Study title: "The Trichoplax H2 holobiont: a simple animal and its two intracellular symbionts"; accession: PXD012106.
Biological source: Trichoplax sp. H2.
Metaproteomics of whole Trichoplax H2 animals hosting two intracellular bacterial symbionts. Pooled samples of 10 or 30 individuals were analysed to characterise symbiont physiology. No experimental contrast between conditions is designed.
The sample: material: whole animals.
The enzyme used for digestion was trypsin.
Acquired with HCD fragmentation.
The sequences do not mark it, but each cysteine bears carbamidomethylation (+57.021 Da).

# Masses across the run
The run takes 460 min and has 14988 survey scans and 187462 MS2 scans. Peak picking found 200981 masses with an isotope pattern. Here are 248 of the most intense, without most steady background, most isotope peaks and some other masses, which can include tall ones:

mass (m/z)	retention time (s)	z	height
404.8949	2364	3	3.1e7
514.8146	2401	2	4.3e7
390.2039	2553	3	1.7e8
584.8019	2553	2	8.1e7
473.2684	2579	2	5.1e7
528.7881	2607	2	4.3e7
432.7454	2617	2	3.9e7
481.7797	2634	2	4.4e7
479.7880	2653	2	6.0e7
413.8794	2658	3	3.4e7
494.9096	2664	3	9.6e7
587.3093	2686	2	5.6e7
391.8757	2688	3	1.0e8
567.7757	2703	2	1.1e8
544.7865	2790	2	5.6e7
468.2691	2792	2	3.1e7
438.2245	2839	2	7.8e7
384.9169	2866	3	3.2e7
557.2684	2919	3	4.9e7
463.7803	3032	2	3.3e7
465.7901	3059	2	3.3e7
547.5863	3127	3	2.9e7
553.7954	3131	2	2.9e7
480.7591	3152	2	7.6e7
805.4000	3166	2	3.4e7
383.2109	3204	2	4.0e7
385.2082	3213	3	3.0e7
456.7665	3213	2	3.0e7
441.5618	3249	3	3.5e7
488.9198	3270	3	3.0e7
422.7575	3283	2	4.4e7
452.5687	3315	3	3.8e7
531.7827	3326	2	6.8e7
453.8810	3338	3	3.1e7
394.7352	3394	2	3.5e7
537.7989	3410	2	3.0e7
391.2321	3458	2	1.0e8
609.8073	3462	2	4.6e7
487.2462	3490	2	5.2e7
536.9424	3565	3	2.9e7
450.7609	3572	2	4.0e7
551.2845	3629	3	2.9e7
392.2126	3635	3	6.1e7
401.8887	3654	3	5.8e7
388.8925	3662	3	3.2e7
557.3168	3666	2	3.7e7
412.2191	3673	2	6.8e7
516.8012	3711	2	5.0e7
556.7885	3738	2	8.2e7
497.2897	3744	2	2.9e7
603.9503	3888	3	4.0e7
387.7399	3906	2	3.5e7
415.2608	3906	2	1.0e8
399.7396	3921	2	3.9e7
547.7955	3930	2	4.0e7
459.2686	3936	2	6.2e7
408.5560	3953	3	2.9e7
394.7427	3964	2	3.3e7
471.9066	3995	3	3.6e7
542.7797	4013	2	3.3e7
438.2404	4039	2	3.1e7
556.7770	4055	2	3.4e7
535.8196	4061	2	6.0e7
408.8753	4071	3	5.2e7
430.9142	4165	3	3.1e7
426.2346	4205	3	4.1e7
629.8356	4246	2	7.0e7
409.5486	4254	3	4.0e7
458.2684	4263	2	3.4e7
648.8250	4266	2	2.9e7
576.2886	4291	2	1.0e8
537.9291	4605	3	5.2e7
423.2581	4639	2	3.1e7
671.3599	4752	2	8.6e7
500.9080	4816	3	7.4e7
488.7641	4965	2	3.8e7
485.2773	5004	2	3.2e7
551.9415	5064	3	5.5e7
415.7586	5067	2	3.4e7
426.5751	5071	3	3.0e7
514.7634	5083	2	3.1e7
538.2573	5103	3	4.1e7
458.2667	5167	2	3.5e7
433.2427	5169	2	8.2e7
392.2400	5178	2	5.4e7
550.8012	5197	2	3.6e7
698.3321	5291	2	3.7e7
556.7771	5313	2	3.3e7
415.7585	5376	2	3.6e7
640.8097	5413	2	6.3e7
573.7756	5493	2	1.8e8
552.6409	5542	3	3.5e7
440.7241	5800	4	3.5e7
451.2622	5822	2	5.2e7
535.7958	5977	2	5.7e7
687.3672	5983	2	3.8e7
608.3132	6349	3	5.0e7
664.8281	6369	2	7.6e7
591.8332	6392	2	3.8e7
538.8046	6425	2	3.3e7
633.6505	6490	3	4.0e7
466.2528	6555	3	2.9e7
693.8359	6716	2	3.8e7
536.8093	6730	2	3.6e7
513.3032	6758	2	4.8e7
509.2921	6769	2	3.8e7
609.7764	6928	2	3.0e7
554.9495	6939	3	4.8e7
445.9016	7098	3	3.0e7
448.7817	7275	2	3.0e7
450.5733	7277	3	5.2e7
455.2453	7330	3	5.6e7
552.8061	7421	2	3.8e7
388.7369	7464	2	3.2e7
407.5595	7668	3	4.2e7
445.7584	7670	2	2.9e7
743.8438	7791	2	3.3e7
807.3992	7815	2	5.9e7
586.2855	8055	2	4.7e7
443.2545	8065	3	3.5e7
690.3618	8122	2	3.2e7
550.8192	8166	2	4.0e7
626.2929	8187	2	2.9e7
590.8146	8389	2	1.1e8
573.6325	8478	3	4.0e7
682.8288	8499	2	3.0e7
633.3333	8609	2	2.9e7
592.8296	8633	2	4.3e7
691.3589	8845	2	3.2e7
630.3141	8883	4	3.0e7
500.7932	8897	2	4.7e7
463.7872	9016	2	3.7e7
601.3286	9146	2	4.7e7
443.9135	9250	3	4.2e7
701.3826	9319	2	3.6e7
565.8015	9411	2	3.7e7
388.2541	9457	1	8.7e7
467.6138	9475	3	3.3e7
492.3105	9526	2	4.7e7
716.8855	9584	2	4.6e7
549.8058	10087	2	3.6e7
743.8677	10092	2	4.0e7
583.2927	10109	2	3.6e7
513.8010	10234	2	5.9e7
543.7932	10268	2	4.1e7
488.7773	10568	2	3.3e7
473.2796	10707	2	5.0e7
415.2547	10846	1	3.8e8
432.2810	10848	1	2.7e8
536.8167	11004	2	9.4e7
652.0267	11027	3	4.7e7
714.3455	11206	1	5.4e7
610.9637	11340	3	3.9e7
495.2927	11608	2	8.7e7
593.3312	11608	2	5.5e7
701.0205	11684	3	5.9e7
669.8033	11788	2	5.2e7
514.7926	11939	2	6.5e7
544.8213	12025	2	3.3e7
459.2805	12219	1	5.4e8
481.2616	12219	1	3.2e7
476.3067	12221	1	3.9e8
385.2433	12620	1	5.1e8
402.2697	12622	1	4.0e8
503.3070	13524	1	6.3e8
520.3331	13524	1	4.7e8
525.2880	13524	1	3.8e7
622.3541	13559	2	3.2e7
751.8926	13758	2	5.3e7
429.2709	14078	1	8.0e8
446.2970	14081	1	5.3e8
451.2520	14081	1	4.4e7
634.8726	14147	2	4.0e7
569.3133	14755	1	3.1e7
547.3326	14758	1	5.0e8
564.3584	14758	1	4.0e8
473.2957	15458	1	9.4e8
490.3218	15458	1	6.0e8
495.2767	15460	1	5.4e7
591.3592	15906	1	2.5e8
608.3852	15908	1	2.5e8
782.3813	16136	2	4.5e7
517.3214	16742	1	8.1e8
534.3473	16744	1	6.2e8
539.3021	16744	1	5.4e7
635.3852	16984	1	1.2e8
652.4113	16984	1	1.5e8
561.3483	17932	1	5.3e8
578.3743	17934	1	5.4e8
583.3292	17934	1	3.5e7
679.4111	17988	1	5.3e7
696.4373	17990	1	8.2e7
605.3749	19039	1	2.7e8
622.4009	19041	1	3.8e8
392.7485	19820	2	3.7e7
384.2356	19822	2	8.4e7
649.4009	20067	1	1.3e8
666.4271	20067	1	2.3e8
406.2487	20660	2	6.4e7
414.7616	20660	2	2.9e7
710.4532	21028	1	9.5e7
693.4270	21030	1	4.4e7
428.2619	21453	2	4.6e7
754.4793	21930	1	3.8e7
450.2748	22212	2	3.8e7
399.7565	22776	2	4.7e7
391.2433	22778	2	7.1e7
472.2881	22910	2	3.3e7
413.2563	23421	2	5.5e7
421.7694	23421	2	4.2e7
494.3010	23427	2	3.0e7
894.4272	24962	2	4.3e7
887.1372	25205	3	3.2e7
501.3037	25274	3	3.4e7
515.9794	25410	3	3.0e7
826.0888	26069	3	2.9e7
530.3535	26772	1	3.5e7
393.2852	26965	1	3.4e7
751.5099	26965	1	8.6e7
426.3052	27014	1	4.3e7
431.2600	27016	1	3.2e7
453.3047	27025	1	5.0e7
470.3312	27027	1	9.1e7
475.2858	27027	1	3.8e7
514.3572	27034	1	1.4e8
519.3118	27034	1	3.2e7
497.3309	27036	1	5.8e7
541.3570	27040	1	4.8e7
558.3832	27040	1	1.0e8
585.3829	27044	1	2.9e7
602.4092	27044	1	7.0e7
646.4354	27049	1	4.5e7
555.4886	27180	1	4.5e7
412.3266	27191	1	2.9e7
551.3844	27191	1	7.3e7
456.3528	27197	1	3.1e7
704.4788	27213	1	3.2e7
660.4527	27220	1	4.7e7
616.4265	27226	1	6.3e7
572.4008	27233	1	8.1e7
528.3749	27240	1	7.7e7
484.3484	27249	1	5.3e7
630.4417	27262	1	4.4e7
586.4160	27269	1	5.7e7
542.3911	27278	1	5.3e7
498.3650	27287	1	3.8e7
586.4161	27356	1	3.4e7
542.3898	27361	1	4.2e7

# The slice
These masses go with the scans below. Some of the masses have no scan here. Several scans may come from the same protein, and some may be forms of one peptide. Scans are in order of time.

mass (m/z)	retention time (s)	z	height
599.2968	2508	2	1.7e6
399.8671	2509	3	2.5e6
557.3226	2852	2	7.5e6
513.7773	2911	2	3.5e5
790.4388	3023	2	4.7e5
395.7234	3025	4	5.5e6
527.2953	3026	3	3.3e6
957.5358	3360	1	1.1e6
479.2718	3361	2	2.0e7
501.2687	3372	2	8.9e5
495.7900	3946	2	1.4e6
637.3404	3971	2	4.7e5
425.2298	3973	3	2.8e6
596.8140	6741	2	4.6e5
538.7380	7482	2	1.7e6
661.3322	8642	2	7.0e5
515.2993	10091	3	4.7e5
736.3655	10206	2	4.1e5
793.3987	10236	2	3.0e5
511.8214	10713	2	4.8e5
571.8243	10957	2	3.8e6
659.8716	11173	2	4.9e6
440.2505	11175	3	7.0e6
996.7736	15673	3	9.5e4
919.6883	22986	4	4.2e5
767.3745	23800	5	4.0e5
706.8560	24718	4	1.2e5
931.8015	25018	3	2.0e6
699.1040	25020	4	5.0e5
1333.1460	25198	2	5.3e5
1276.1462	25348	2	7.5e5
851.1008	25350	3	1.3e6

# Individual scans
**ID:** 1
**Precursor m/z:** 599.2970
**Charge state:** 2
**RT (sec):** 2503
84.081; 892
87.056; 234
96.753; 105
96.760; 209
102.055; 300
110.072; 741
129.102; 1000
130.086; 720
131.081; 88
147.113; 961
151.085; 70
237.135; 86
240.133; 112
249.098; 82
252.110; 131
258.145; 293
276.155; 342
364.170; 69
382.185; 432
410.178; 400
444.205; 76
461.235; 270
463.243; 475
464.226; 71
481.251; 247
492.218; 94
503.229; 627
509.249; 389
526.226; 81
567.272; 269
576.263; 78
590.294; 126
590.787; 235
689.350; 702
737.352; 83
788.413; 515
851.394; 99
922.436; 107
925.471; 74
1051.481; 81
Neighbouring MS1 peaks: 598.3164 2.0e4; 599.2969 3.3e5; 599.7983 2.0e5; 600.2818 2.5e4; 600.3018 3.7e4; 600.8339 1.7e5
Explained peaks:
- 147.113: y1
- 276.155: y2
- 461.235: y4
- 576.263: y5
- 689.350: y6
- 788.413: y7
- 925.471: y8
- 463.243: y8²⁺
- 410.178: b4
- 509.249: b5
- 737.352: b7
- 851.394: b8
- 922.436: b9
- 1051.481: b10
- 129.102: y1-H2O
- 130.086: y1-NH3
- 258.145: y2-H2O
- 444.205: y4-NH3
- 492.218: b5-NH3
- 131.081: a2
- 382.185: a4
- 481.251: a5
- 590.294: p-H2O²⁺
- 590.787: p-NH3²⁺
- 237.135: int(HV)
- 252.110: int(NH)
- 84.081: imm. K-NH3
- 87.056: imm. N
- 102.055: imm. E
- 110.072: imm. H
Interpretation: GTNHVLDNAEK, 99%
Source protein: Proline iminopeptidase (TRIADDRAFT_37422, B3RT61, Trichoplax adhaerens)

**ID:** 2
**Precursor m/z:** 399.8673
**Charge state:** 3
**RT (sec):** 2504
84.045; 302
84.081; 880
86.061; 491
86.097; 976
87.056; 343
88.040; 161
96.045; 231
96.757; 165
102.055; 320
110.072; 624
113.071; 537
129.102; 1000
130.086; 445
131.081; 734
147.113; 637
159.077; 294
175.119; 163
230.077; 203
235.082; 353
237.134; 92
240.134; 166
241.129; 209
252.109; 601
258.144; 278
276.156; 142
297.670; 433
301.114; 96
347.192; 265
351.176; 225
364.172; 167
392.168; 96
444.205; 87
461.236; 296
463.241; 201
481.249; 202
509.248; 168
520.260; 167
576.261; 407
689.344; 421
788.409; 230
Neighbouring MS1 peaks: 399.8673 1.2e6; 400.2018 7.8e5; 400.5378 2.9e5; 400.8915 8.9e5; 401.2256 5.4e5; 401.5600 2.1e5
Same neutral mass as scan 1, in a different charge state and at about the same time. Shared peaks include that scan's b5, y1, y2, y4, y5, y6, y7 and y8²⁺.
Explained peaks:
- 147.113: y1
- 276.156: y2
- 347.192: y3
- 461.236: y4
- 576.261: y5
- 689.344: y6
- 788.409: y7
- 463.241: y8²⁺
- 520.260: y9²⁺
- 159.077: b2
- 509.248: b5
- 129.102: y1-H2O
- 130.086: y1-NH3
- 258.144: y2-H2O
- 444.205: y4-NH3
- 392.168: b4-H2O
- 131.081: a2
- 481.249: a5
- 230.077: int(DN)
- 237.134: int(HV)
- 252.109: int(NH)
- 301.114: int(DNA)
- 351.176: int(NHV)
- 84.045: imm. E-H2O
- 84.081: imm. K-NH3
- 86.097: imm. L/I
- 87.056: imm. N
- 88.040: imm. D
- 102.055: imm. E
- 110.072: imm. H
Interpretation: GTNHVLDNAEK, 99%
Source protein: Proline iminopeptidase (TRIADDRAFT_37422, B3RT61, Trichoplax adhaerens)

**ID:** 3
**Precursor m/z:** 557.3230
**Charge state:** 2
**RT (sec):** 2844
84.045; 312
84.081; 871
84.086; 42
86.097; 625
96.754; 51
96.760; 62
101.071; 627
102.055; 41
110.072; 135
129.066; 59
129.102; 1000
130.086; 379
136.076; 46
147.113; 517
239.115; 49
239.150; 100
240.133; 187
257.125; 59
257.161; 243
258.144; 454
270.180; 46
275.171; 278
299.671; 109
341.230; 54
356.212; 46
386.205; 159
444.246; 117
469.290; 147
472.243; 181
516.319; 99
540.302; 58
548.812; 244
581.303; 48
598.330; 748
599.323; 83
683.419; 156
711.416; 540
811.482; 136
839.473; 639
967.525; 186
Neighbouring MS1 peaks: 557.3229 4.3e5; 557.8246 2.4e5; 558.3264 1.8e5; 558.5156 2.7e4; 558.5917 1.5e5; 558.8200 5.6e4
Explained peaks:
- 147.113: y1
- 275.171: y2
- 516.319: y4
- 341.230: b3
- 469.290: b4
- 598.330: b5
- 299.671: b5²⁺
- 711.416: b6
- 356.212: b6²⁺
- 839.473: b7
- 967.525: b8
- 129.102: y1-H2O
- 130.086: y1-NH3
- 257.161: y2-H2O
- 258.144: y2-NH3
- 386.205: y3-NH3
- 581.303: b5-NH3
- 683.419: a6
- 811.482: a7
- 548.812: p-NH3²⁺
- 257.125: int(QQ)
- 84.045: imm. E-H2O
- 84.081: imm. K-NH3
- 86.097: imm. L/I
- 101.071: imm. Q
- 102.055: imm. E
Interpretation: RALQELQQK, 99%
Source protein: 40S ribosomal protein S25 (TRIADDRAFT_35174, B3RIJ0, Trichoplax adhaerens)

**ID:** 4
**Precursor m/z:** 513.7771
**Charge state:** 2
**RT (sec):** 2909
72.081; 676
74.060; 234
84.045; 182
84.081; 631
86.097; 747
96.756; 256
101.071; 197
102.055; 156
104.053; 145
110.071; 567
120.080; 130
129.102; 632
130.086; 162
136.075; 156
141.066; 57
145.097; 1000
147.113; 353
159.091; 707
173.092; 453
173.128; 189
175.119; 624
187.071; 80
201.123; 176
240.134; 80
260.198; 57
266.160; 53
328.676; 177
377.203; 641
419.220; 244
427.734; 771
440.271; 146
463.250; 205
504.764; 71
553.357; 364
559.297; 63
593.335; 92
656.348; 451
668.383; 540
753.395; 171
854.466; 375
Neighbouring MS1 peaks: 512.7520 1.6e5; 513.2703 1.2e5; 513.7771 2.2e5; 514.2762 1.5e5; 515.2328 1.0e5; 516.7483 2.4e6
Explained peaks:
- 175.119: y1
- 440.271: y3
- 553.357: y4
- 668.383: y5
- 854.466: y6
- 427.734: y6²⁺
- 463.250: y7²⁺
- 173.092: b2
- 419.220: y6-NH3²⁺
- 74.060: a1
- 145.097: a2
- 266.160: int(HK)
- 84.081: imm. K-NH3
- 86.097: imm. L/I
- 110.071: imm. H
- 159.091: imm. W
Interpretation: TAWDLHKR, 99%
Source protein: Proline iminopeptidase (TRIADDRAFT_37422, B3RT61, Trichoplax adhaerens)

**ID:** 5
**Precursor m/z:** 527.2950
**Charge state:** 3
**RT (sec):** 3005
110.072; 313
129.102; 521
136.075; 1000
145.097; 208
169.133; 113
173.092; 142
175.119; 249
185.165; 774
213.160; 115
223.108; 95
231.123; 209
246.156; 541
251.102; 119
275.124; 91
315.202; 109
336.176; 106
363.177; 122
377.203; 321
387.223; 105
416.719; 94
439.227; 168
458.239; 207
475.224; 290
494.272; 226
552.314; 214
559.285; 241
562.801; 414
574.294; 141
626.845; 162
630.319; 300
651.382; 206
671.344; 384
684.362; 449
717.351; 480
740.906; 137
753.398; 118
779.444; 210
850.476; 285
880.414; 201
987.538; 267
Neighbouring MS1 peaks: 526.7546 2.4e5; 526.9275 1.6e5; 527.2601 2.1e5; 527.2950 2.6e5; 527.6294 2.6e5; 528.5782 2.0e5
Explained peaks:
- 175.119: y1
- 439.227: y3
- 552.314: y4
- 651.382: y5
- 779.444: y6
- 850.476: y7
- 987.538: y8
- 494.272: y8²⁺
- 562.801: y9²⁺
- 626.845: y10²⁺
- 684.362: y11²⁺
- 740.906: y12²⁺
- 213.160: b2
- 185.165: a2
- 275.124: int(HH)
- 110.072: imm. H
- 136.075: imm. Y
Interpretation: VIDKHHAQVIYTR, 99%
Source protein: 40S ribosomal protein S25 (TRIADDRAFT_35174, B3RIJ0, Trichoplax adhaerens)

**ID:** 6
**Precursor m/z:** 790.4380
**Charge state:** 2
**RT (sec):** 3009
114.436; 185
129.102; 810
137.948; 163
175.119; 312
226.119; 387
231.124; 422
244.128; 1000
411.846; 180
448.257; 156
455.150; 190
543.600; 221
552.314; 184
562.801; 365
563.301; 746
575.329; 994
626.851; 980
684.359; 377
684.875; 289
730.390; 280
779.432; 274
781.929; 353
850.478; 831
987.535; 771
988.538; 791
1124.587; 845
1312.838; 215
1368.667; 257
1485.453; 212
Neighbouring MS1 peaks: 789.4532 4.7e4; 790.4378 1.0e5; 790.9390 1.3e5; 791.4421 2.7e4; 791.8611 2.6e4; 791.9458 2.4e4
Same neutral mass as scan 5, at another charge and at about the same time. Recurring here: scan 5's y1, y4, y6, y7, y8, y9²⁺, y10²⁺ and y11²⁺.
Explained peaks:
- 175.119: y1
- 552.314: y4
- 779.432: y6
- 850.478: y7
- 987.535: y8
- 1124.587: y9
- 562.801: y9²⁺
- 626.851: y10²⁺
- 684.359: y11²⁺
- 730.390: b6
- 575.329: b5-H2O
- 781.929: p-NH3²⁺
- 244.128: int(DK)
- 988.538: y8 13C
Interpretation: VIDKHHAQVIYTR, 99%
Source protein: 40S ribosomal protein S25 (TRIADDRAFT_35174, B3RIJ0, Trichoplax adhaerens)

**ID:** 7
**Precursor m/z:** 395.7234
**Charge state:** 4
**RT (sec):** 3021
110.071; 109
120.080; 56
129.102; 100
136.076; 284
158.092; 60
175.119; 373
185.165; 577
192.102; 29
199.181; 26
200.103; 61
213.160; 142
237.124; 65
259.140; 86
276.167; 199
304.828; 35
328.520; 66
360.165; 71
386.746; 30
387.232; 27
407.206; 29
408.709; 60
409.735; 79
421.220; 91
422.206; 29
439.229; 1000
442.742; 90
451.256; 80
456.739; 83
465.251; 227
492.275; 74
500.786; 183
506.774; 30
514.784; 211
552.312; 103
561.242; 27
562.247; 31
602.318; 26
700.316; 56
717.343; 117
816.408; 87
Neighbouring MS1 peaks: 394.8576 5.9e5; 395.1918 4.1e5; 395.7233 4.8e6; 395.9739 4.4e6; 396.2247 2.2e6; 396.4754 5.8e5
Same neutral mass as scan 5, at another charge and at about the same time. Recurring here: that scan's b2, y1, y3 and y4.
Explained peaks:
- 175.119: y1
- 276.167: y2
- 439.229: y3
- 552.312: y4
- 213.160: b2
- 465.251: b8²⁺
- 514.784: b9²⁺
- 158.092: y1-NH3
- 259.140: y2-NH3
- 421.220: y3-H2O
- 422.206: y3-NH3
- 456.739: b8-NH3²⁺
- 185.165: a2
- 200.103: int(AQ)
- 110.071: imm. H
- 136.076: imm. Y
Interpretation: VIDKHHAQVIYTR, 99%
Source protein: 40S ribosomal protein S25 (TRIADDRAFT_35174, B3RIJ0, Trichoplax adhaerens)

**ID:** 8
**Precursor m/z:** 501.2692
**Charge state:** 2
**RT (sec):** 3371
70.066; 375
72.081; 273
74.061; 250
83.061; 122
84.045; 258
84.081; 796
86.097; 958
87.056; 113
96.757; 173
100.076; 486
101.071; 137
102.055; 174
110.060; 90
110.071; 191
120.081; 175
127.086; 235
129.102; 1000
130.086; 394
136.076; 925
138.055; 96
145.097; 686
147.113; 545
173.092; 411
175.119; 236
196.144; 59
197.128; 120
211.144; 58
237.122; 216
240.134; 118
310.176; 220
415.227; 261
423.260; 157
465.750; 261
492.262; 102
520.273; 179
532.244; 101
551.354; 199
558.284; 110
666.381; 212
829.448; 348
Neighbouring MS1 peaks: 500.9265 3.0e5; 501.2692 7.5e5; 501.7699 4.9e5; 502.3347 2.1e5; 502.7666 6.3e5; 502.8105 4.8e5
Explained peaks:
- 147.113: y1
- 310.176: y2
- 423.260: y3
- 551.354: y4
- 666.381: y5
- 829.448: y6
- 415.227: y6²⁺
- 465.750: y7²⁺
- 173.092: b2
- 129.102: y1-H2O
- 130.086: y1-NH3
- 145.097: a2
- 492.262: p-H2O²⁺
- 520.273: int(YDKL)
- 74.061: imm. T
- 84.081: imm. K-NH3
- 86.097: imm. L/I
- 136.076: imm. Y
Interpretation: ATYDKLYK, 99%
Source protein: 40S ribosomal protein S25 (TRIADDRAFT_35174, B3RIJ0, Trichoplax adhaerens)

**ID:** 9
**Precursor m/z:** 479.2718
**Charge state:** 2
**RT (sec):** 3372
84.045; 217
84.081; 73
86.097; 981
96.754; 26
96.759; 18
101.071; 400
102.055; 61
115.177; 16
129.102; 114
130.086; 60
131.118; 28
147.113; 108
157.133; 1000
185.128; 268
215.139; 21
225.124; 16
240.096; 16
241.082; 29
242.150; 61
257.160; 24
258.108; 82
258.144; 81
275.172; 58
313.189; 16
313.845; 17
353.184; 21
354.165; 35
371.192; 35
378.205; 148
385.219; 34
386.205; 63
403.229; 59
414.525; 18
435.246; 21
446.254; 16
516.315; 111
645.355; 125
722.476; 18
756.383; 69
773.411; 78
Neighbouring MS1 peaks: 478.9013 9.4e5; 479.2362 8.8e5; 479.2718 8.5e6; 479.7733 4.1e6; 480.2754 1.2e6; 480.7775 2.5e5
Compared with scan 3, the neutral mass is about 156.10 Da lighter. Recurring here: scan 3's y1, y2 and y4. Moved by the same mass: scan 3's b3 to 185.128 (b2 here), b4 to 313.189 (b3 here).
Explained peaks:
- 147.113: y1
- 275.172: y2
- 403.229: y3
- 516.315: y4
- 645.355: y5
- 773.411: y6
- 185.128: b2
- 313.189: b3
- 129.102: y1-H2O
- 130.086: y1-NH3
- 257.160: y2-H2O
- 258.144: y2-NH3
- 385.219: y3-H2O
- 386.205: y3-NH3
- 756.383: y6-NH3
- 378.205: y6-H2O²⁺
- 435.246: y7-NH3²⁺
- 157.133: a2
- 240.096: int(QE-H2O)
- 242.150: int(LQ)
- 258.108: int(QE)
- 353.184: int(LQE-H2O)
- 371.192: int(LQE)
- 84.045: imm. E-H2O
- 84.081: imm. K-NH3
- 86.097: imm. L/I
- 101.071: imm. Q
- 102.055: imm. E
Interpretation: ALQELQQK, 99%
Source protein: 40S ribosomal protein S25 (TRIADDRAFT_35174, B3RIJ0, Trichoplax adhaerens)

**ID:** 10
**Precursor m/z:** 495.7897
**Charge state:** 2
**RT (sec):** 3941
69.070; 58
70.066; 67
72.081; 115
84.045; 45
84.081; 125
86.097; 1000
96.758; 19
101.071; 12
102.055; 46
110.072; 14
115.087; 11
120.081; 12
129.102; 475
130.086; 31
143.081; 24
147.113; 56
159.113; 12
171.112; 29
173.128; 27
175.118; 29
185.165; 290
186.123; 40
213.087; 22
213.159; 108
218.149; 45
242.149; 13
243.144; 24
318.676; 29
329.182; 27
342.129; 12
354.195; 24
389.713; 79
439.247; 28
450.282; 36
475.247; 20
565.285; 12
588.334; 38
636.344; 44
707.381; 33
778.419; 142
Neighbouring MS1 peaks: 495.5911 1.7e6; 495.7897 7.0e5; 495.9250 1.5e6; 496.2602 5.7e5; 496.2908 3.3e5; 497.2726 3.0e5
Explained peaks:
- 175.118: y1
- 450.282: y3
- 636.344: y5
- 318.676: y5²⁺
- 707.381: y6
- 354.195: y6²⁺
- 778.419: y7
- 389.713: y7²⁺
- 439.247: y8²⁺
- 213.159: b2
- 185.165: a2
- 115.087: int(AA-CO)
- 143.081: int(AA)
- 171.112: int(VA)
- 242.149: int(VAA)
- 72.081: imm. V
- 84.081: imm. K-NH3
- 86.097: imm. L/I
- 120.081: imm. F
Interpretation: LVAAADKFR, 99%
Source protein: Proline iminopeptidase (TRIADDRAFT_37422, B3RT61, Trichoplax adhaerens)

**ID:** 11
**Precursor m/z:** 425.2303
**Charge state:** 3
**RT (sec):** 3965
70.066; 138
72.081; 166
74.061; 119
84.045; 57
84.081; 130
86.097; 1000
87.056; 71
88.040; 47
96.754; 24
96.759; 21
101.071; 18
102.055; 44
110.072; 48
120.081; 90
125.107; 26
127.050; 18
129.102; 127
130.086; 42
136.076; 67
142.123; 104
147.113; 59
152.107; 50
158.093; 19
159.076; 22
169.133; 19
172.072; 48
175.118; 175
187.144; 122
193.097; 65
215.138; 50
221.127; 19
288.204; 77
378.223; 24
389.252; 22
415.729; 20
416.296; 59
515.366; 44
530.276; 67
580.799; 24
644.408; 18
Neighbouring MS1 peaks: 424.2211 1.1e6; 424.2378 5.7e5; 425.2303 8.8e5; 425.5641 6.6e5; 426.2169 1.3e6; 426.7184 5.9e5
Explained peaks:
- 175.118: y1
- 288.204: y2
- 416.296: y3
- 515.366: y4
- 644.408: y5
- 530.276: y9²⁺
- 580.799: y10²⁺
- 215.138: b2
- 158.093: y1-NH3
- 378.223: y6-H2O²⁺
- 187.144: a2
- 159.076: int(TG)
- 172.072: int(GN)
- 72.081: imm. V
- 74.061: imm. T
- 84.045: imm. E-H2O
- 84.081: imm. K-NH3
- 86.097: imm. L/I
- 87.056: imm. N
- 88.040: imm. D
- 102.055: imm. E
Interpretation: LTGNDEEVKLR, 80%; alternatively LTGNDEEVKIR, 20%
Source protein: Proline iminopeptidase (TRIADDRAFT_37422, B3RT61, Trichoplax adhaerens)

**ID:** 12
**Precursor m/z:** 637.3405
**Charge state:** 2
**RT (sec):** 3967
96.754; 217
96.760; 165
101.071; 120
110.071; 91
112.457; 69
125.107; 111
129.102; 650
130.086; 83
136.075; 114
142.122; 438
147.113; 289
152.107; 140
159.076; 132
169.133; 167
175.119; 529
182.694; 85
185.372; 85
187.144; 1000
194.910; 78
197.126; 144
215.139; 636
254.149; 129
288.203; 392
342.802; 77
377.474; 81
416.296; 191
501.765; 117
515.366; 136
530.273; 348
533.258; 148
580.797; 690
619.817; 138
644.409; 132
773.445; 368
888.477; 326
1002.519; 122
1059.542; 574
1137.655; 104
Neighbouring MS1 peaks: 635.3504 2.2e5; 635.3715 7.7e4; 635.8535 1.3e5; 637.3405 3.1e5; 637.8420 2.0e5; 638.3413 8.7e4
Explained peaks:
- 175.119: y1
- 288.203: y2
- 416.296: y3
- 515.366: y4
- 644.409: y5
- 773.445: y6
- 888.477: y7
- 1002.519: y8
- 501.765: y8²⁺
- 1059.542: y9
- 530.273: y9²⁺
- 580.797: y10²⁺
- 215.139: b2
- 197.126: b2-H2O
- 254.149: b3-H2O
- 187.144: a2
- 159.076: int(TG)
Interpretation: LTGNDEEVKLR, 80%; alternatively LTGNDEEVKIR, 20%
Source protein: Proline iminopeptidase (TRIADDRAFT_37422, B3RT61, Trichoplax adhaerens)

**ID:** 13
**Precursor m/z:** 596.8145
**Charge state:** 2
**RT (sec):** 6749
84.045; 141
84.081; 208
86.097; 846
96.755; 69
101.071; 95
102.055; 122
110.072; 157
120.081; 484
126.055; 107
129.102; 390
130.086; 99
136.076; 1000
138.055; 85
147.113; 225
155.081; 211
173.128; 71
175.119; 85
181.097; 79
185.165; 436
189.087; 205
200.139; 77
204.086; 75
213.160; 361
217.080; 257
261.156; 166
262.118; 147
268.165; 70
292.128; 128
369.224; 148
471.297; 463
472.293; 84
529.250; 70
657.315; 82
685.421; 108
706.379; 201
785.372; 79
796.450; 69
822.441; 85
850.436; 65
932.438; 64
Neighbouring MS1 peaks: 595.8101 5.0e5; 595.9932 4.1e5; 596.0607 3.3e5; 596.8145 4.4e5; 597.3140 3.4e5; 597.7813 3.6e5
Explained peaks:
- 147.113: y1
- 261.156: y2
- 471.297: y4
- 685.421: y6
- 217.080: b2
- 129.102: y1-H2O
- 130.086: y1-NH3
- 796.450: y7-NH3
- 189.087: a2
- 292.128: int(YQ)
- 84.045: imm. E-H2O
- 84.081: imm. K-NH3
- 86.097: imm. L/I
- 101.071: imm. Q
- 102.055: imm. E
- 136.076: imm. Y
Interpretation: SEYQTIPLNK, 99%
Source protein: MPN domain-containing protein (TRIADDRAFT_27810, B3S1G5, Trichoplax adhaerens)
Apparently also in the isolation window: FNFQQCPPR, charge 2, m/z 597.28; its peaks: y1 175.119, b2 262.118, y3 369.224, y5 657.315, y6 785.372, y7 932.438

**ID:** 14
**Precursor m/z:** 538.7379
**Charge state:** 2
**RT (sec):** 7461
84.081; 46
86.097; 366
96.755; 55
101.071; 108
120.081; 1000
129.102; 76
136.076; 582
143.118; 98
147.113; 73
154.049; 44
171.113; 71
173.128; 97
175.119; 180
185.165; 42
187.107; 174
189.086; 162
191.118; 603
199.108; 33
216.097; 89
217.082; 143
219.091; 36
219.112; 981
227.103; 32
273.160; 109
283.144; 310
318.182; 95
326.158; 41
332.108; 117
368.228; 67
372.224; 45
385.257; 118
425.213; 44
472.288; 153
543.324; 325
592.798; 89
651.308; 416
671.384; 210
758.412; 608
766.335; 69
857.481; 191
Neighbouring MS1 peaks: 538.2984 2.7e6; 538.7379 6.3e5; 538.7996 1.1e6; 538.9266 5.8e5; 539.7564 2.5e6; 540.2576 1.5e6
Explained peaks:
- 175.119: y1
- 425.213: y3
- 651.308: y5
- 326.158: y5²⁺
- 766.335: y6
- 283.144: a2
- 120.081: imm. F
- 136.076: imm. Y
Interpretation: YFDPESYR, 95%
Source protein: Proline iminopeptidase (TRIADDRAFT_37422, B3RT61, Trichoplax adhaerens)
Apparently also in the isolation window: FAVSQASPIR, charge 2, m/z 538.30; its peaks: b2 219.112, b3 318.182, y3 385.257, y4 472.288, y5 543.324, y6 671.384, y7 758.412, y8 857.481

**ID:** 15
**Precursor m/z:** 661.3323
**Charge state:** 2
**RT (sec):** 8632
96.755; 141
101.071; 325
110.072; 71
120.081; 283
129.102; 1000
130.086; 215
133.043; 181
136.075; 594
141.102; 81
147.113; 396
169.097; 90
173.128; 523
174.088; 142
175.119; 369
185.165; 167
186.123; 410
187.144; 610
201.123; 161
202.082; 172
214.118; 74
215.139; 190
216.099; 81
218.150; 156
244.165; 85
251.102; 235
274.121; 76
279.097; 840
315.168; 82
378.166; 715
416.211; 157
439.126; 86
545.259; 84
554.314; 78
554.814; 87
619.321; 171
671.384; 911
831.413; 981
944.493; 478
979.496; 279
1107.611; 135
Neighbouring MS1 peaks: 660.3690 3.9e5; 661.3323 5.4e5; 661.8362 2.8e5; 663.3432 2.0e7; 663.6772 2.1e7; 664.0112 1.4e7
Explained peaks:
- 175.119: y1
- 671.384: y6
- 831.413: y7
- 416.211: y7²⁺
- 944.493: y8
- 279.097: b2
- 378.166: b3
- 251.102: a2
- 274.121: int(IC)
- 101.071: imm. Q
- 133.043: imm. C(cam)
- 136.075: imm. Y
Interpretation: YDVICPVQTAR, 99%
Source protein: a variant or close relative of Proline iminopeptidase (TRIADDRAFT_37422, B3RT61, Trichoplax adhaerens)

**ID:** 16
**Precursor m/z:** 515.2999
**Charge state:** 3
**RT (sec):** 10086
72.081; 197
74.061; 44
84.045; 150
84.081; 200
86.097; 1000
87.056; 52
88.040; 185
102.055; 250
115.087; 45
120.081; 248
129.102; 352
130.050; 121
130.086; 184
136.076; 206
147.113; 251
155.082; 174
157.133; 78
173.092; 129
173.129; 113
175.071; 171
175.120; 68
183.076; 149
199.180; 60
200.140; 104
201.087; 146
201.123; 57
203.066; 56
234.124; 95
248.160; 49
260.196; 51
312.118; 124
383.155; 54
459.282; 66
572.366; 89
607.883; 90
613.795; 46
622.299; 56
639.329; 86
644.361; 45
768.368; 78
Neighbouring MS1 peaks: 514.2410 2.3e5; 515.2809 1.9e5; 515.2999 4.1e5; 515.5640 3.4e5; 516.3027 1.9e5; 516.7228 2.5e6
Explained peaks:
- 147.113: y1
- 74.061: y1²⁺
- 260.196: y2
- 459.282: y7²⁺
- 572.366: y9²⁺
- 607.883: y10²⁺
- 201.087: b2
- 129.102: y1-H2O
- 130.086: y1-NH3
- 183.076: b2-H2O
- 312.118: b3-H2O
- 383.155: b4-H2O
- 102.055: a1
- 173.092: a2
- 84.045: imm. E-H2O
- 84.081: imm. K-NH3
- 86.097: imm. L/I
- 136.076: imm. Y
Interpretation: EAEAIILRPQYIK, 99%
Source protein: RecF/RecN/SMC N-terminal domain-containing protein (TRIADDRAFT_25837, B3RXV6, Trichoplax adhaerens)

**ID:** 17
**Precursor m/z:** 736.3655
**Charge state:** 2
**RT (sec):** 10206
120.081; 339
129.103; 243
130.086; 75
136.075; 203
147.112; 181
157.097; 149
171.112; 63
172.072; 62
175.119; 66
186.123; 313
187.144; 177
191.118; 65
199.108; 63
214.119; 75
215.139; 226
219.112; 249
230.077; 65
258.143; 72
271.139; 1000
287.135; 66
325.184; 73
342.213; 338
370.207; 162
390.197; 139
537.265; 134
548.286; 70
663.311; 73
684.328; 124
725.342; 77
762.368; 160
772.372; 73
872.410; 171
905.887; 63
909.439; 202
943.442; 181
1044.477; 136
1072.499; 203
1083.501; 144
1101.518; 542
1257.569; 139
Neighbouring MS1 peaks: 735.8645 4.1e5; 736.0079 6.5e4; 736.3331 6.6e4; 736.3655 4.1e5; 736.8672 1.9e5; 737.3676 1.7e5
Explained peaks:
- 147.112: y1
- 548.286: y4
- 663.311: y5
- 762.368: y6
- 909.439: y7
- 1072.499: y8
- 1257.569: y10
- 215.139: b2
- 129.103: y1-H2O
- 130.086: y1-NH3
- 187.144: a2
- 287.135: int(TGQ)
- 120.081: imm. F
- 136.075: imm. Y
Interpretation: ITGQYFVDCQIK, 99%
Source protein: Uncharacterized protein (TRIADDRAFT_32037, B3SA21, Trichoplax adhaerens)
Apparently also in the isolation window: VGNVGTATSFFNEK, charge 2, m/z 735.86; its peaks: b2 157.097, b3 271.139, b4 370.207, y3 390.197, y4 537.265, y5 684.328, y7 872.410, y8 943.442, y10 1101.518

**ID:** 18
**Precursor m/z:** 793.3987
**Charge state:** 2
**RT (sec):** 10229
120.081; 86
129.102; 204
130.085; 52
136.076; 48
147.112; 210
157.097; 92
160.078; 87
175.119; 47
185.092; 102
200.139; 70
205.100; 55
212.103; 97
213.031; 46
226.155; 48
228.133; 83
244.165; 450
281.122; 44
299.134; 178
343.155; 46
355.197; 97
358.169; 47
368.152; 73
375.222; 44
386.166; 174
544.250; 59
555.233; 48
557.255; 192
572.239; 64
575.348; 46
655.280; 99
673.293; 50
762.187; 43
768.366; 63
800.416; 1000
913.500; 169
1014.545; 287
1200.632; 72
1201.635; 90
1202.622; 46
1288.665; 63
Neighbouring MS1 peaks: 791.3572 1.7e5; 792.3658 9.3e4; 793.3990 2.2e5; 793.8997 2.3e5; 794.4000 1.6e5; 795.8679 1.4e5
Explained peaks:
- 147.112: y1
- 244.165: y2
- 800.416: y8
- 913.500: y9
- 1014.545: y10
- 1200.632: y11
- 185.092: b2
- 299.134: b3
- 386.166: b4
- 572.239: b5
- 673.293: b6
- 129.102: y1-H2O
- 130.085: y1-NH3
- 226.155: y2-H2O
- 355.197: y3-H2O
- 281.122: b3-H2O
- 368.152: b4-H2O
- 655.280: b6-H2O
- 768.366: b7-H2O
- 157.097: a2
- 358.169: a4
- 544.250: a5
- 212.103: int(PN)
- 557.255: int(PSGSVE)
- 1201.635: y11 13C
Interpretation: SPNSWTIPSGSVEPK, 99%
Source protein: diphosphoinositol-polyphosphate diphosphatase (TRIADDRAFT_57972, B3S2C4, Trichoplax adhaerens)

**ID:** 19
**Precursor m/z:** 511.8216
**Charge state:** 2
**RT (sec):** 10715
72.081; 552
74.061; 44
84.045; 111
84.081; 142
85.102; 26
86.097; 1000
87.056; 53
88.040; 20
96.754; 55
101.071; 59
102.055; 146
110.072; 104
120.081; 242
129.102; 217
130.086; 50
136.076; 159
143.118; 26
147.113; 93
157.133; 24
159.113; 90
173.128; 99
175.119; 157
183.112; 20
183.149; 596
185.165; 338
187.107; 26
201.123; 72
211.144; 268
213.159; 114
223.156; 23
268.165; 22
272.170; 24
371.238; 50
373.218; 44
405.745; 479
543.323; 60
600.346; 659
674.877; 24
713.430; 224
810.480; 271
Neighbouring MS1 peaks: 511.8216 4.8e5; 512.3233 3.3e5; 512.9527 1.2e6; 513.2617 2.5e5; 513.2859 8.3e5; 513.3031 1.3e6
Explained peaks:
- 175.119: y1
- 272.170: y2
- 373.218: y3
- 543.323: y5
- 600.346: y6
- 713.430: y7
- 810.480: y8
- 405.745: y8²⁺
- 213.159: b2
- 185.165: a2
- 183.149: int(LP-CO)
- 211.144: int(LP)
- 268.165: int(PLG)
- 72.081: imm. V
- 74.061: imm. T
- 86.097: imm. L/I
Interpretation: VLPLGGITPR, 99%
Source protein: NOA1/YqeH-like C-terminal domain-containing protein (TRIADDRAFT_60700, B3S951, Trichoplax adhaerens)

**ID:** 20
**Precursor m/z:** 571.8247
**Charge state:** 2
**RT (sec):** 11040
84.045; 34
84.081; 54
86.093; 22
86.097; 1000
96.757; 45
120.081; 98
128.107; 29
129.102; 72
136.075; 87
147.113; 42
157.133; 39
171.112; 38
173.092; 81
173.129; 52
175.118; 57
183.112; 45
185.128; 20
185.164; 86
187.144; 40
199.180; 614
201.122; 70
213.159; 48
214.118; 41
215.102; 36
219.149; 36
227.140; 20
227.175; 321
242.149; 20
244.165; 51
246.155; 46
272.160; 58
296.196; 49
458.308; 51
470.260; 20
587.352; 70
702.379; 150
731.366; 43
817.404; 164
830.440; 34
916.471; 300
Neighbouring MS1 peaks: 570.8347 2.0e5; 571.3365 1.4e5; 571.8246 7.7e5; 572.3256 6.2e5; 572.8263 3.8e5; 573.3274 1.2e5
Explained peaks:
- 175.118: y1
- 246.155: y2
- 458.308: y4
- 587.352: y5
- 702.379: y6
- 817.404: y7
- 916.471: y8
- 227.175: b2
- 199.180: a2
- 157.133: int(IA-CO)
- 185.128: int(IA)
- 185.164: int(LV-CO)
- 213.159: int(LV)
- 215.102: int(VD)
- 84.045: imm. E-H2O
- 86.097: imm. L/I
Interpretation: LLVDDEVIAR, 99%
Source protein: Proline iminopeptidase (TRIADDRAFT_37422, B3RT61, Trichoplax adhaerens)

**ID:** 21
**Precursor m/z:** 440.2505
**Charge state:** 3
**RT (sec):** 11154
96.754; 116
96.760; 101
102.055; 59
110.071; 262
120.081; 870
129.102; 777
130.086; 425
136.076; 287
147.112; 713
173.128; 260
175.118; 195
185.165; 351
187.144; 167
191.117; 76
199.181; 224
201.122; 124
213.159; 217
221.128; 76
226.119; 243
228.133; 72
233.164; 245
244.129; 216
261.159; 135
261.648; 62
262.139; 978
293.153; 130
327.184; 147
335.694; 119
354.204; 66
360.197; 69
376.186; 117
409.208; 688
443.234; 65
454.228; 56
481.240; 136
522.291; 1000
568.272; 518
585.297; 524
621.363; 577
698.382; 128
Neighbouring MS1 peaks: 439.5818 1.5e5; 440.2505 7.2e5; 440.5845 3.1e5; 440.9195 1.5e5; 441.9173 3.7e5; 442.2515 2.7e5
Explained peaks:
- 147.112: y1
- 262.139: y2
- 409.208: y3
- 522.291: y4
- 261.648: y4²⁺
- 621.363: y5
- 244.129: b2
- 585.297: b5
- 293.153: b5²⁺
- 698.382: b6
- 129.102: y1-H2O
- 130.086: y1-NH3
- 226.119: b2-H2O
- 454.228: b4-NH3
- 568.272: b5-NH3
- 185.165: int(LV-CO)
- 213.159: int(LV)
- 228.133: int(LN)
- 233.164: int(LF-CO)
- 261.159: int(LF)
- 376.186: int(LFD)
- 120.081: imm. F
Interpretation: DKLNNLVLFDK, 99%
Source protein: 40S ribosomal protein S25 (TRIADDRAFT_35174, B3RIJ0, Trichoplax adhaerens)

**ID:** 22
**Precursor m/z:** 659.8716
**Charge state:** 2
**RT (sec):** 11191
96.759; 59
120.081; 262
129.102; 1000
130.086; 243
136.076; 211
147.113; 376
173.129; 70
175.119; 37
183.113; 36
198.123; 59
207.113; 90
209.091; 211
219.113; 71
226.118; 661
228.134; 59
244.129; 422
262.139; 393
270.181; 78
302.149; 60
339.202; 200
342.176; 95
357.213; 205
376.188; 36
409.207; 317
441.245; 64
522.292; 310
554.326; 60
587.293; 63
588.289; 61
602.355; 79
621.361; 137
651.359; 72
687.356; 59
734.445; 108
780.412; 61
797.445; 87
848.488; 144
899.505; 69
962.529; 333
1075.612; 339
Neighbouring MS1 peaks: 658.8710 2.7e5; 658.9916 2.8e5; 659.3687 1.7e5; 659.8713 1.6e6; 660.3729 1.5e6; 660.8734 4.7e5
The same neutral mass as scan 21, at another charge. Shared peaks include scan 21's b2, y1, y2, y3, y4 and y5.
Explained peaks:
- 147.113: y1
- 262.139: y2
- 409.207: y3
- 522.292: y4
- 621.361: y5
- 734.445: y6
- 848.488: y7
- 962.529: y8
- 1075.612: y9
- 602.355: y10²⁺
- 244.129: b2
- 357.213: b3
- 797.445: b7
- 129.102: y1-H2O
- 130.086: y1-NH3
- 226.118: b2-H2O
- 339.202: b3-H2O
- 651.359: p-NH3²⁺
- 228.134: int(LN)
- 342.176: int(LNN)
- 376.188: int(LFD)
- 441.245: int(NNLV)
- 120.081: imm. F
Interpretation: DKLNNLVLFDK, 99%
Source protein: 40S ribosomal protein S25 (TRIADDRAFT_35174, B3RIJ0, Trichoplax adhaerens)

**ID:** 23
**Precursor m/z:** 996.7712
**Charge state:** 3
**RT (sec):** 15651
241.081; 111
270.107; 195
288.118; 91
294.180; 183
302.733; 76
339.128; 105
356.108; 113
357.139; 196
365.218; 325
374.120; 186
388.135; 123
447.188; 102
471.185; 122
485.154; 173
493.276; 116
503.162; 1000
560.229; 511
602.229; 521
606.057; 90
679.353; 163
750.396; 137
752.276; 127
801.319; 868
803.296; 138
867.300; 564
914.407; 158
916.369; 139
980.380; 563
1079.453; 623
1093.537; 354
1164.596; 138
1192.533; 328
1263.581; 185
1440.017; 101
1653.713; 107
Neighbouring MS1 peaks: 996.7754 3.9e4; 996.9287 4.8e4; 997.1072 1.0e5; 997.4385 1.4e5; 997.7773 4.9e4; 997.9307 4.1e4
Explained peaks:
- 294.180: y2
- 365.218: y3
- 493.276: y4
- 679.353: y5
- 750.396: y6
- 1093.537: y9
- 288.118: b3
- 560.229: b6
- 270.107: b3-H2O
- 357.139: b4-H2O
- 471.185: b5-H2O
Interpretation: [Acetyl]-ASSSNANSSESIDTSTNEASQQAWQAFK, 90%
Source protein: MPN domain-containing protein (TRIADDRAFT_27810, B3S1G5, Trichoplax adhaerens)

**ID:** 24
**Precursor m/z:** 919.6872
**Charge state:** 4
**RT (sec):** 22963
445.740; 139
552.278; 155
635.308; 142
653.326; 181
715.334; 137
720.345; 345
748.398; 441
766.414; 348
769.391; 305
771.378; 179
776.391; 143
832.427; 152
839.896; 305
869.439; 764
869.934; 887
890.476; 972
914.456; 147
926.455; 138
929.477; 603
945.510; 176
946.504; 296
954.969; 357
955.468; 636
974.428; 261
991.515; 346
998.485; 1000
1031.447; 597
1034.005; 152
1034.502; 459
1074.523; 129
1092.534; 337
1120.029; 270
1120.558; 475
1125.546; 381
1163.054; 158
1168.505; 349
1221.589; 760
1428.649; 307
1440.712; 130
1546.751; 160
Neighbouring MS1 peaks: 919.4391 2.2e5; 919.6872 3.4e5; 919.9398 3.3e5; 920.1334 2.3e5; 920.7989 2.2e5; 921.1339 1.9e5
Explained peaks:
- 974.428: y11
- 1031.447: y12
- 1168.505: y13
- 1428.649: y15
- 771.378: y16²⁺
- 869.439: y18²⁺
- 926.455: y19²⁺
- 954.969: y20²⁺
- 998.485: y21²⁺
- 1034.005: y22²⁺
- 1163.054: y25²⁺
- 552.278: b5
- 653.326: b6
- 766.414: b7
- 929.477: b8
- 1092.534: b9
- 1221.589: b10
- 839.896: b15²⁺
- 635.308: b6-H2O
- 748.398: b7-H2O
- 1074.523: b9-H2O
- 869.934: y18²⁺ 13C
- 955.468: y20²⁺ 13C
- 1034.502: y22²⁺ 13C
Interpretation: VSDLHTIYYEQSGNASGNPVIFLHGGPGGGTSGNDR as its M+2 isotope, 85%
Source protein: Proline iminopeptidase (TRIADDRAFT_37422, B3RT61, Trichoplax adhaerens)

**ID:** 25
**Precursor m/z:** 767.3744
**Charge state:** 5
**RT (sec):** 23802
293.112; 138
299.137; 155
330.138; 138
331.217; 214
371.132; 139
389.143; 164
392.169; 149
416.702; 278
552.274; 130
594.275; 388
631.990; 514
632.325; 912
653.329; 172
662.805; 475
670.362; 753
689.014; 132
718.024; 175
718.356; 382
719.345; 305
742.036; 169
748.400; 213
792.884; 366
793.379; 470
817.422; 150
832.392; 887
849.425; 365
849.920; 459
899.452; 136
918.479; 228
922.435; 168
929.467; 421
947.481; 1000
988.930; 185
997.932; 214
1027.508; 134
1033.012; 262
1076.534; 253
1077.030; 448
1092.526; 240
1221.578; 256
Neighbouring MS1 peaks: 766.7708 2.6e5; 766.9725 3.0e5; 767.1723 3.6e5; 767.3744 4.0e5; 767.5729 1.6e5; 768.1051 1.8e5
Explained peaks:
- 331.217: y2
- 594.275: y13²⁺
- 662.805: y14²⁺
- 719.345: y15²⁺
- 792.884: y16²⁺
- 849.425: y17²⁺
- 947.481: y19²⁺
- 631.990: y19³⁺
- 1033.012: y21²⁺
- 689.014: y21³⁺
- 1076.534: y22²⁺
- 718.024: y22³⁺
- 552.274: b5
- 653.329: b6
- 929.467: b8
- 1092.526: b9
- 1221.578: b10
- 748.400: b7-H2O
- 293.112: int(YE)
- 330.138: int(SGNA)
- 632.325: y19³⁺ 13C
- 718.356: y22³⁺ 13C
- 849.920: y17²⁺ 13C
- 1077.030: y22²⁺ 13C
Interpretation: VSDLHTIYYEQSGNASGNPVIFLHGGPGGGTSGNDRR as its M+3 isotope, 85%
Source protein: Proline iminopeptidase (TRIADDRAFT_37422, B3RT61, Trichoplax adhaerens)

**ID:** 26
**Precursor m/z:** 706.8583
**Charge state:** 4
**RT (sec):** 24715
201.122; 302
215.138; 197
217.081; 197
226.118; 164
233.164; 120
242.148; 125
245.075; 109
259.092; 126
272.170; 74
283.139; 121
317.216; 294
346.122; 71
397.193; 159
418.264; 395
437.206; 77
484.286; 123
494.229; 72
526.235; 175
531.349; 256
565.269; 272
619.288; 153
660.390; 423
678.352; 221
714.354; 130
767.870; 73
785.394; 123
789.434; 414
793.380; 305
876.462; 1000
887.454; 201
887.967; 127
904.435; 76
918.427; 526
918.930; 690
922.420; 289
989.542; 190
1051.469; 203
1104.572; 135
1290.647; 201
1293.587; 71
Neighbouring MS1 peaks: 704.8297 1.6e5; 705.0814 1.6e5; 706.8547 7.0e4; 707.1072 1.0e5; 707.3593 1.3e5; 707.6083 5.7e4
Explained peaks:
- 317.216: y3
- 418.264: y4
- 531.349: y5
- 660.390: y6
- 789.434: y7
- 876.462: y8
- 989.542: y9
- 1104.572: y10
- 1290.647: y11
- 904.435: y24³⁺
- 242.148: b2
- 494.229: b4
- 565.269: b5
- 283.139: b5²⁺
- 678.352: b6
- 793.380: b7
- 397.193: b7²⁺
- 922.420: b8
- 1051.469: b9
- 526.235: b9²⁺
- 767.870: b14²⁺
- 918.427: b16²⁺
- 201.122: y4-NH3²⁺
- 215.138: int(LT)
- 217.081: int(SE)
- 245.075: int(DE)
- 259.092: int(EE)
- 346.122: int(SEE)
- 918.930: b16²⁺ 13C
Interpretation: LQDHALDEEAGNKLWDISEELTGLK, 99%
Source protein: Uncharacterized protein (TRIADDRAFT_32037, B3SA21, Trichoplax adhaerens)

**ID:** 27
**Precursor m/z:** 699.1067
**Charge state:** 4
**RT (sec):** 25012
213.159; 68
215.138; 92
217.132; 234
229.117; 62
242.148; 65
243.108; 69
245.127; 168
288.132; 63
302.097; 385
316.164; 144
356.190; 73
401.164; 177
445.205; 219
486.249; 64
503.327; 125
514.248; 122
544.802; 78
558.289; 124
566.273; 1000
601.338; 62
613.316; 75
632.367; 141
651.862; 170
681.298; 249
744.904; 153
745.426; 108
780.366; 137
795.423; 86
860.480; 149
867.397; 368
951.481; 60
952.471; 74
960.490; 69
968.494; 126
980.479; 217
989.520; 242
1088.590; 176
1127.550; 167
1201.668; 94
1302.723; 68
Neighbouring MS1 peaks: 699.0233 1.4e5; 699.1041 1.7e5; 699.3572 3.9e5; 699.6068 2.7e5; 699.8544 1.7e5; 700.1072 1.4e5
Explained peaks:
- 503.327: y4
- 632.367: y5
- 860.480: y7
- 989.520: y8
- 1088.590: y9
- 544.802: y9²⁺
- 1201.668: y10
- 601.338: y10²⁺
- 1302.723: y11
- 651.862: y11²⁺
- 744.904: y12²⁺
- 795.423: y13²⁺
- 960.490: y16²⁺
- 951.481: y16-H2O²⁺
- 316.164: int(PFA)
- 445.205: int(PFAE)
- 558.289: int(PFAEL)
Interpretation: STPFAELQDNTTWTLVEDIESLRK, 90%
Source protein: Proline iminopeptidase (TRIADDRAFT_37422, B3RT61, Trichoplax adhaerens)

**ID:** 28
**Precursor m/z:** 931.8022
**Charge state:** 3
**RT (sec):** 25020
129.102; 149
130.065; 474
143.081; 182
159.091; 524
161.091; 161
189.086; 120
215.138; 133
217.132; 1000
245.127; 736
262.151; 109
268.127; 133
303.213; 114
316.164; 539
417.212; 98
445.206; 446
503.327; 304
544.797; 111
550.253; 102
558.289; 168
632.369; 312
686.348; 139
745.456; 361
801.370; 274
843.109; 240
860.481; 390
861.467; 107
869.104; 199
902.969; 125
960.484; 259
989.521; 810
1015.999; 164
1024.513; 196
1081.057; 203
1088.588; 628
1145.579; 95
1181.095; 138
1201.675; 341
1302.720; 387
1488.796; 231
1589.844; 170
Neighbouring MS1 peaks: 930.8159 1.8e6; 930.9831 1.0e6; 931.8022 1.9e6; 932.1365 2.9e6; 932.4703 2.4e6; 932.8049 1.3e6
The same neutral mass as scan 27, in a different charge state and at about the same time. Recurring here: that scan's y5, y7, y8, y9, y9²⁺, y10, y11 and y16²⁺.
Explained peaks:
- 303.213: y2
- 503.327: y4
- 632.369: y5
- 745.456: y6
- 860.481: y7
- 989.521: y8
- 1088.588: y9
- 544.797: y9²⁺
- 1201.675: y10
- 1302.720: y11
- 1488.796: y12
- 1589.844: y13
- 902.969: y15²⁺
- 960.484: y16²⁺
- 1024.513: y17²⁺
- 1081.057: y18²⁺
- 1145.579: y19²⁺
- 1181.095: y20²⁺
- 869.104: y22³⁺
- 189.086: b2
- 129.102: y1-H2O
- 1015.999: y17-NH3²⁺
- 268.127: b3-H2O
- 161.091: a2
- 215.138: int(TL)
- 217.132: int(PF-CO)
- 245.127: int(PF)
- 316.164: int(PFA)
- 417.212: int(TPFA)
- 445.206: int(PFAE)
- 558.289: int(PFAEL)
- 686.348: int(PFAELQ)
- 159.091: imm. W
Interpretation: STPFAELQDNTTWTLVEDIESLRK, 99%
Source protein: Proline iminopeptidase (TRIADDRAFT_37422, B3RT61, Trichoplax adhaerens)

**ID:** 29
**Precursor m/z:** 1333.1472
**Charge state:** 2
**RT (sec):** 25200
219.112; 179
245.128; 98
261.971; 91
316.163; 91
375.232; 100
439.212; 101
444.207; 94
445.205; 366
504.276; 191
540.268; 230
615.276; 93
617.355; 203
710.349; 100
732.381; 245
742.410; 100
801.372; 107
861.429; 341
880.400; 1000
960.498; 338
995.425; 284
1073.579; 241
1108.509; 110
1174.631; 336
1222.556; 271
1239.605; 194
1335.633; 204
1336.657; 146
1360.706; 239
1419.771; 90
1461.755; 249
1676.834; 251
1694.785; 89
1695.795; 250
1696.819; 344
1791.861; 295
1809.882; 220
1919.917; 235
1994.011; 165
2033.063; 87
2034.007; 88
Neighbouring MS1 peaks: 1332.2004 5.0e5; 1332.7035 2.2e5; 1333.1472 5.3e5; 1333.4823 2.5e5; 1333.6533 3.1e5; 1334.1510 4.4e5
Against scan 28, the neutral mass is about 128.10 Da lighter. Shifted by that mass: that scan's y4 to 375.232 (y3 here), y5 to 504.276 (y4 here), y6 to 617.355 (y5 here), y7 to 732.381 (y6 here), y8 to 861.429 (y7 here).
Explained peaks:
- 375.232: y3
- 504.276: y4
- 617.355: y5
- 732.381: y6
- 861.429: y7
- 960.498: y8
- 1073.579: y9
- 1174.631: y10
- 1360.706: y11
- 1461.755: y12
- 1676.834: y14
- 1791.861: y15
- 1919.917: y16
- 615.276: b6-H2O
- 316.163: int(PFA)
- 445.205: int(PFAE)
Interpretation: STPFAELQDNTTWTLVEDIESLR, 99%
Source protein: Proline iminopeptidase (TRIADDRAFT_37422, B3RT61, Trichoplax adhaerens)

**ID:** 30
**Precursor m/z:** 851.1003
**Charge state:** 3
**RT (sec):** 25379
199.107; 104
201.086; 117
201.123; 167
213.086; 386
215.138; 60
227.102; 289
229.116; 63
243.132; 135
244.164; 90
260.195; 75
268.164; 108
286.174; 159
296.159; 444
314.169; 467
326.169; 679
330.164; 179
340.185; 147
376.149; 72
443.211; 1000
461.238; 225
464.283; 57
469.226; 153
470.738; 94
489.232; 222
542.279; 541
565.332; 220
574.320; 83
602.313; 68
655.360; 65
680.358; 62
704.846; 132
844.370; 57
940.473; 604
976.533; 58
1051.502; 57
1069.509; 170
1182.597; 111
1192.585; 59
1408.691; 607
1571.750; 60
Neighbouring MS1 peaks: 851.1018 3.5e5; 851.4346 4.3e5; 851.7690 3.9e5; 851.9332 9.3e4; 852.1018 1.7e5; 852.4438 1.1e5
Explained peaks:
- 260.195: y2
- 464.283: y4
- 565.332: y5
- 680.358: y6
- 940.473: y8
- 470.738: y8²⁺
- 1069.509: y9
- 1182.597: y10
- 1408.691: y12
- 704.846: y12²⁺
- 1571.750: y13
- 201.086: b2
- 314.169: b3
- 443.211: b4
- 542.279: b5
- 655.360: b6
- 1051.502: y9-H2O
- 296.159: b3-H2O
- 286.174: a3
- 199.107: int(PE-CO)
- 201.123: int(SI)
- 213.086: int(PD)
- 215.138: int(IE-CO)
- 227.102: int(PE)
- 229.116: int(EV)
- 243.132: int(IE)
- 326.169: int(LPD)
- 330.164: int(SIE)
- 340.185: int(PEI)
- 376.149: int(PYD)
- 469.226: int(PEIE)
- 489.232: int(PDLY)
Interpretation: [Acetyl]-ASIEVLPDLYPEIEPYDTGFLK, 99%
Source protein: Proline iminopeptidase (TRIADDRAFT_37422, B3RT61, Trichoplax adhaerens)

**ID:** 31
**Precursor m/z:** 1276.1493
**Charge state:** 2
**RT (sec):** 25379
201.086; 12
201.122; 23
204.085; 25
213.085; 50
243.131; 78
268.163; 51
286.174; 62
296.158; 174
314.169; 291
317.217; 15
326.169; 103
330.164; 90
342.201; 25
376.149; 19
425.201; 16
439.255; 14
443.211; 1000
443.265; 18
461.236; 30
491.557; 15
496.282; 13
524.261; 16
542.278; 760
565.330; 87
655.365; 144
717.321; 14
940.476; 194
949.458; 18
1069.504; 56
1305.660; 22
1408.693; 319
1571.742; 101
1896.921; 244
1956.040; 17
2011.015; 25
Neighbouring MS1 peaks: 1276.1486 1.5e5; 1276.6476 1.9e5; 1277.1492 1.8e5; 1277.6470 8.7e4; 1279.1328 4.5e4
The same neutral mass as scan 30, in a different charge state and at about the same time. Recurring here: scan 30's b4, b5, b6, y5, y8, y9, y12 and y13.
Explained peaks:
- 565.330: y5
- 940.476: y8
- 1069.504: y9
- 1408.693: y12
- 1571.742: y13
- 1896.921: y16
- 201.086: b2
- 314.169: b3
- 443.211: b4
- 542.278: b5
- 655.365: b6
- 296.158: b3-H2O
- 425.201: b4-H2O
- 524.261: b5-H2O
- 286.174: a3
- 201.122: int(SI)
- 213.085: int(PD)
- 243.131: int(IE)
- 326.169: int(LPD)
- 330.164: int(SIE)
- 342.201: int(IEV)
- 376.149: int(PYD)
- 439.255: int(EVLP)
Interpretation: [Acetyl]-ASIEVLPDLYPEIEPYDTGFLK, 90%
Source protein: Proline iminopeptidase (TRIADDRAFT_37422, B3RT61, Trichoplax adhaerens)

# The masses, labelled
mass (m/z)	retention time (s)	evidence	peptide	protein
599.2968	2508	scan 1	GTNHVLDNAEK	Proline iminopeptidase (B3RT61)
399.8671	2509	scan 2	GTNHVLDNAEK	Proline iminopeptidase (B3RT61)
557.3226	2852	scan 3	RALQELQQK	40S ribosomal protein S25 (B3RIJ0)
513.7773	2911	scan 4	TAWDLHKR	Proline iminopeptidase (B3RT61)
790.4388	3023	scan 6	VIDKHHAQVIYTR	40S ribosomal protein S25 (B3RIJ0)
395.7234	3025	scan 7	VIDKHHAQVIYTR	40S ribosomal protein S25 (B3RIJ0)
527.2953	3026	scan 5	VIDKHHAQVIYTR	40S ribosomal protein S25 (B3RIJ0)
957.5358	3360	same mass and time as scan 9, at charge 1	ALQELQQK	40S ribosomal protein S25 (B3RIJ0)
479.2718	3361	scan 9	ALQELQQK	40S ribosomal protein S25 (B3RIJ0)
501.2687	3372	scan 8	ATYDKLYK	40S ribosomal protein S25 (B3RIJ0)
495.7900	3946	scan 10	LVAAADKFR	Proline iminopeptidase (B3RT61)
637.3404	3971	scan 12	LTGNDEEVKLR (I or L uncertain)	Proline iminopeptidase (B3RT61)
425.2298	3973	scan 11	LTGNDEEVKLR (I or L uncertain)	Proline iminopeptidase (B3RT61)
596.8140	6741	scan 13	SEYQTIPLNK	MPN domain-containing protein (B3S1G5)
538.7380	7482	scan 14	YFDPESYR	Proline iminopeptidase (B3RT61)
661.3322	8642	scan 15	YDVICPVQTAR	a variant or close relative of Proline iminopeptidase (B3RT61)
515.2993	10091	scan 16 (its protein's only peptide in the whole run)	EAEAIILRPQYIK	RecF/RecN/SMC N-terminal domain-containing protein (B3RXV6) (rests on one peptide)
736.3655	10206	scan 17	ITGQYFVDCQIK	Uncharacterized protein (B3SA21)
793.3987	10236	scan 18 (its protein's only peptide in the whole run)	SPNSWTIPSGSVEPK	diphosphoinositol-polyphosphate diphosphatase (B3S2C4) (rests on one peptide)
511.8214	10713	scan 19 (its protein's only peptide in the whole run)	VLPLGGITPR	NOA1/YqeH-like C-terminal domain-containing protein (B3S951) (rests on one peptide)
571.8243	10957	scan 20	LLVDDEVIAR	Proline iminopeptidase (B3RT61)
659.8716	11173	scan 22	DKLNNLVLFDK	40S ribosomal protein S25 (B3RIJ0)
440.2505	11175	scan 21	DKLNNLVLFDK	40S ribosomal protein S25 (B3RIJ0)
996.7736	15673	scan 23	[Acetyl]-ASSSNANSSESIDTSTNEASQQAWQAFK	MPN domain-containing protein (B3S1G5)
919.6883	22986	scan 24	VSDLHTIYYEQSGNASGNPVIFLHGGPGGGTSGNDR as its M+2 isotope	Proline iminopeptidase (B3RT61)
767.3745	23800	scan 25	VSDLHTIYYEQSGNASGNPVIFLHGGPGGGTSGNDRR as its M+3 isotope	Proline iminopeptidase (B3RT61)
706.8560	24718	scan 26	LQDHALDEEAGNKLWDISEELTGLK	Uncharacterized protein (B3SA21)
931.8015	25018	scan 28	STPFAELQDNTTWTLVEDIESLRK	Proline iminopeptidase (B3RT61)
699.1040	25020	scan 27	STPFAELQDNTTWTLVEDIESLRK	Proline iminopeptidase (B3RT61)
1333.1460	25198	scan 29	STPFAELQDNTTWTLVEDIESLR	Proline iminopeptidase (B3RT61)
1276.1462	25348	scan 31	[Acetyl]-ASIEVLPDLYPEIEPYDTGFLK	Proline iminopeptidase (B3RT61)
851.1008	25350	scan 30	[Acetyl]-ASIEVLPDLYPEIEPYDTGFLK	Proline iminopeptidase (B3RT61)

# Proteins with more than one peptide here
- Scans 1, 2, 4, 10, 11, 12, 14, 15, 20, 24, 25, 27, 28, 29, 30 and 31: 12 peptides of Proline iminopeptidase (TRIADDRAFT_37422, B3RT61, Trichoplax adhaerens) or of its close relatives.
- Scans 3, 5, 6, 7, 8, 9, 21 and 22: 5 peptides of 40S ribosomal protein S25 (TRIADDRAFT_35174, B3RIJ0, Trichoplax adhaerens). These scans cover residues 35-53, 79-87 and 92-104 of its 109 residues.
- Scans 13 and 23: 2 peptides of MPN domain-containing protein (TRIADDRAFT_27810, B3S1G5, Trichoplax adhaerens). These scans cover residues 2-29 and 212-221 of its 337 residues.
- Scans 17 and 26: 2 peptides of Uncharacterized protein (TRIADDRAFT_32037, B3SA21, Trichoplax adhaerens). These scans cover residues 286-297 and 299-323 of its 323 residues.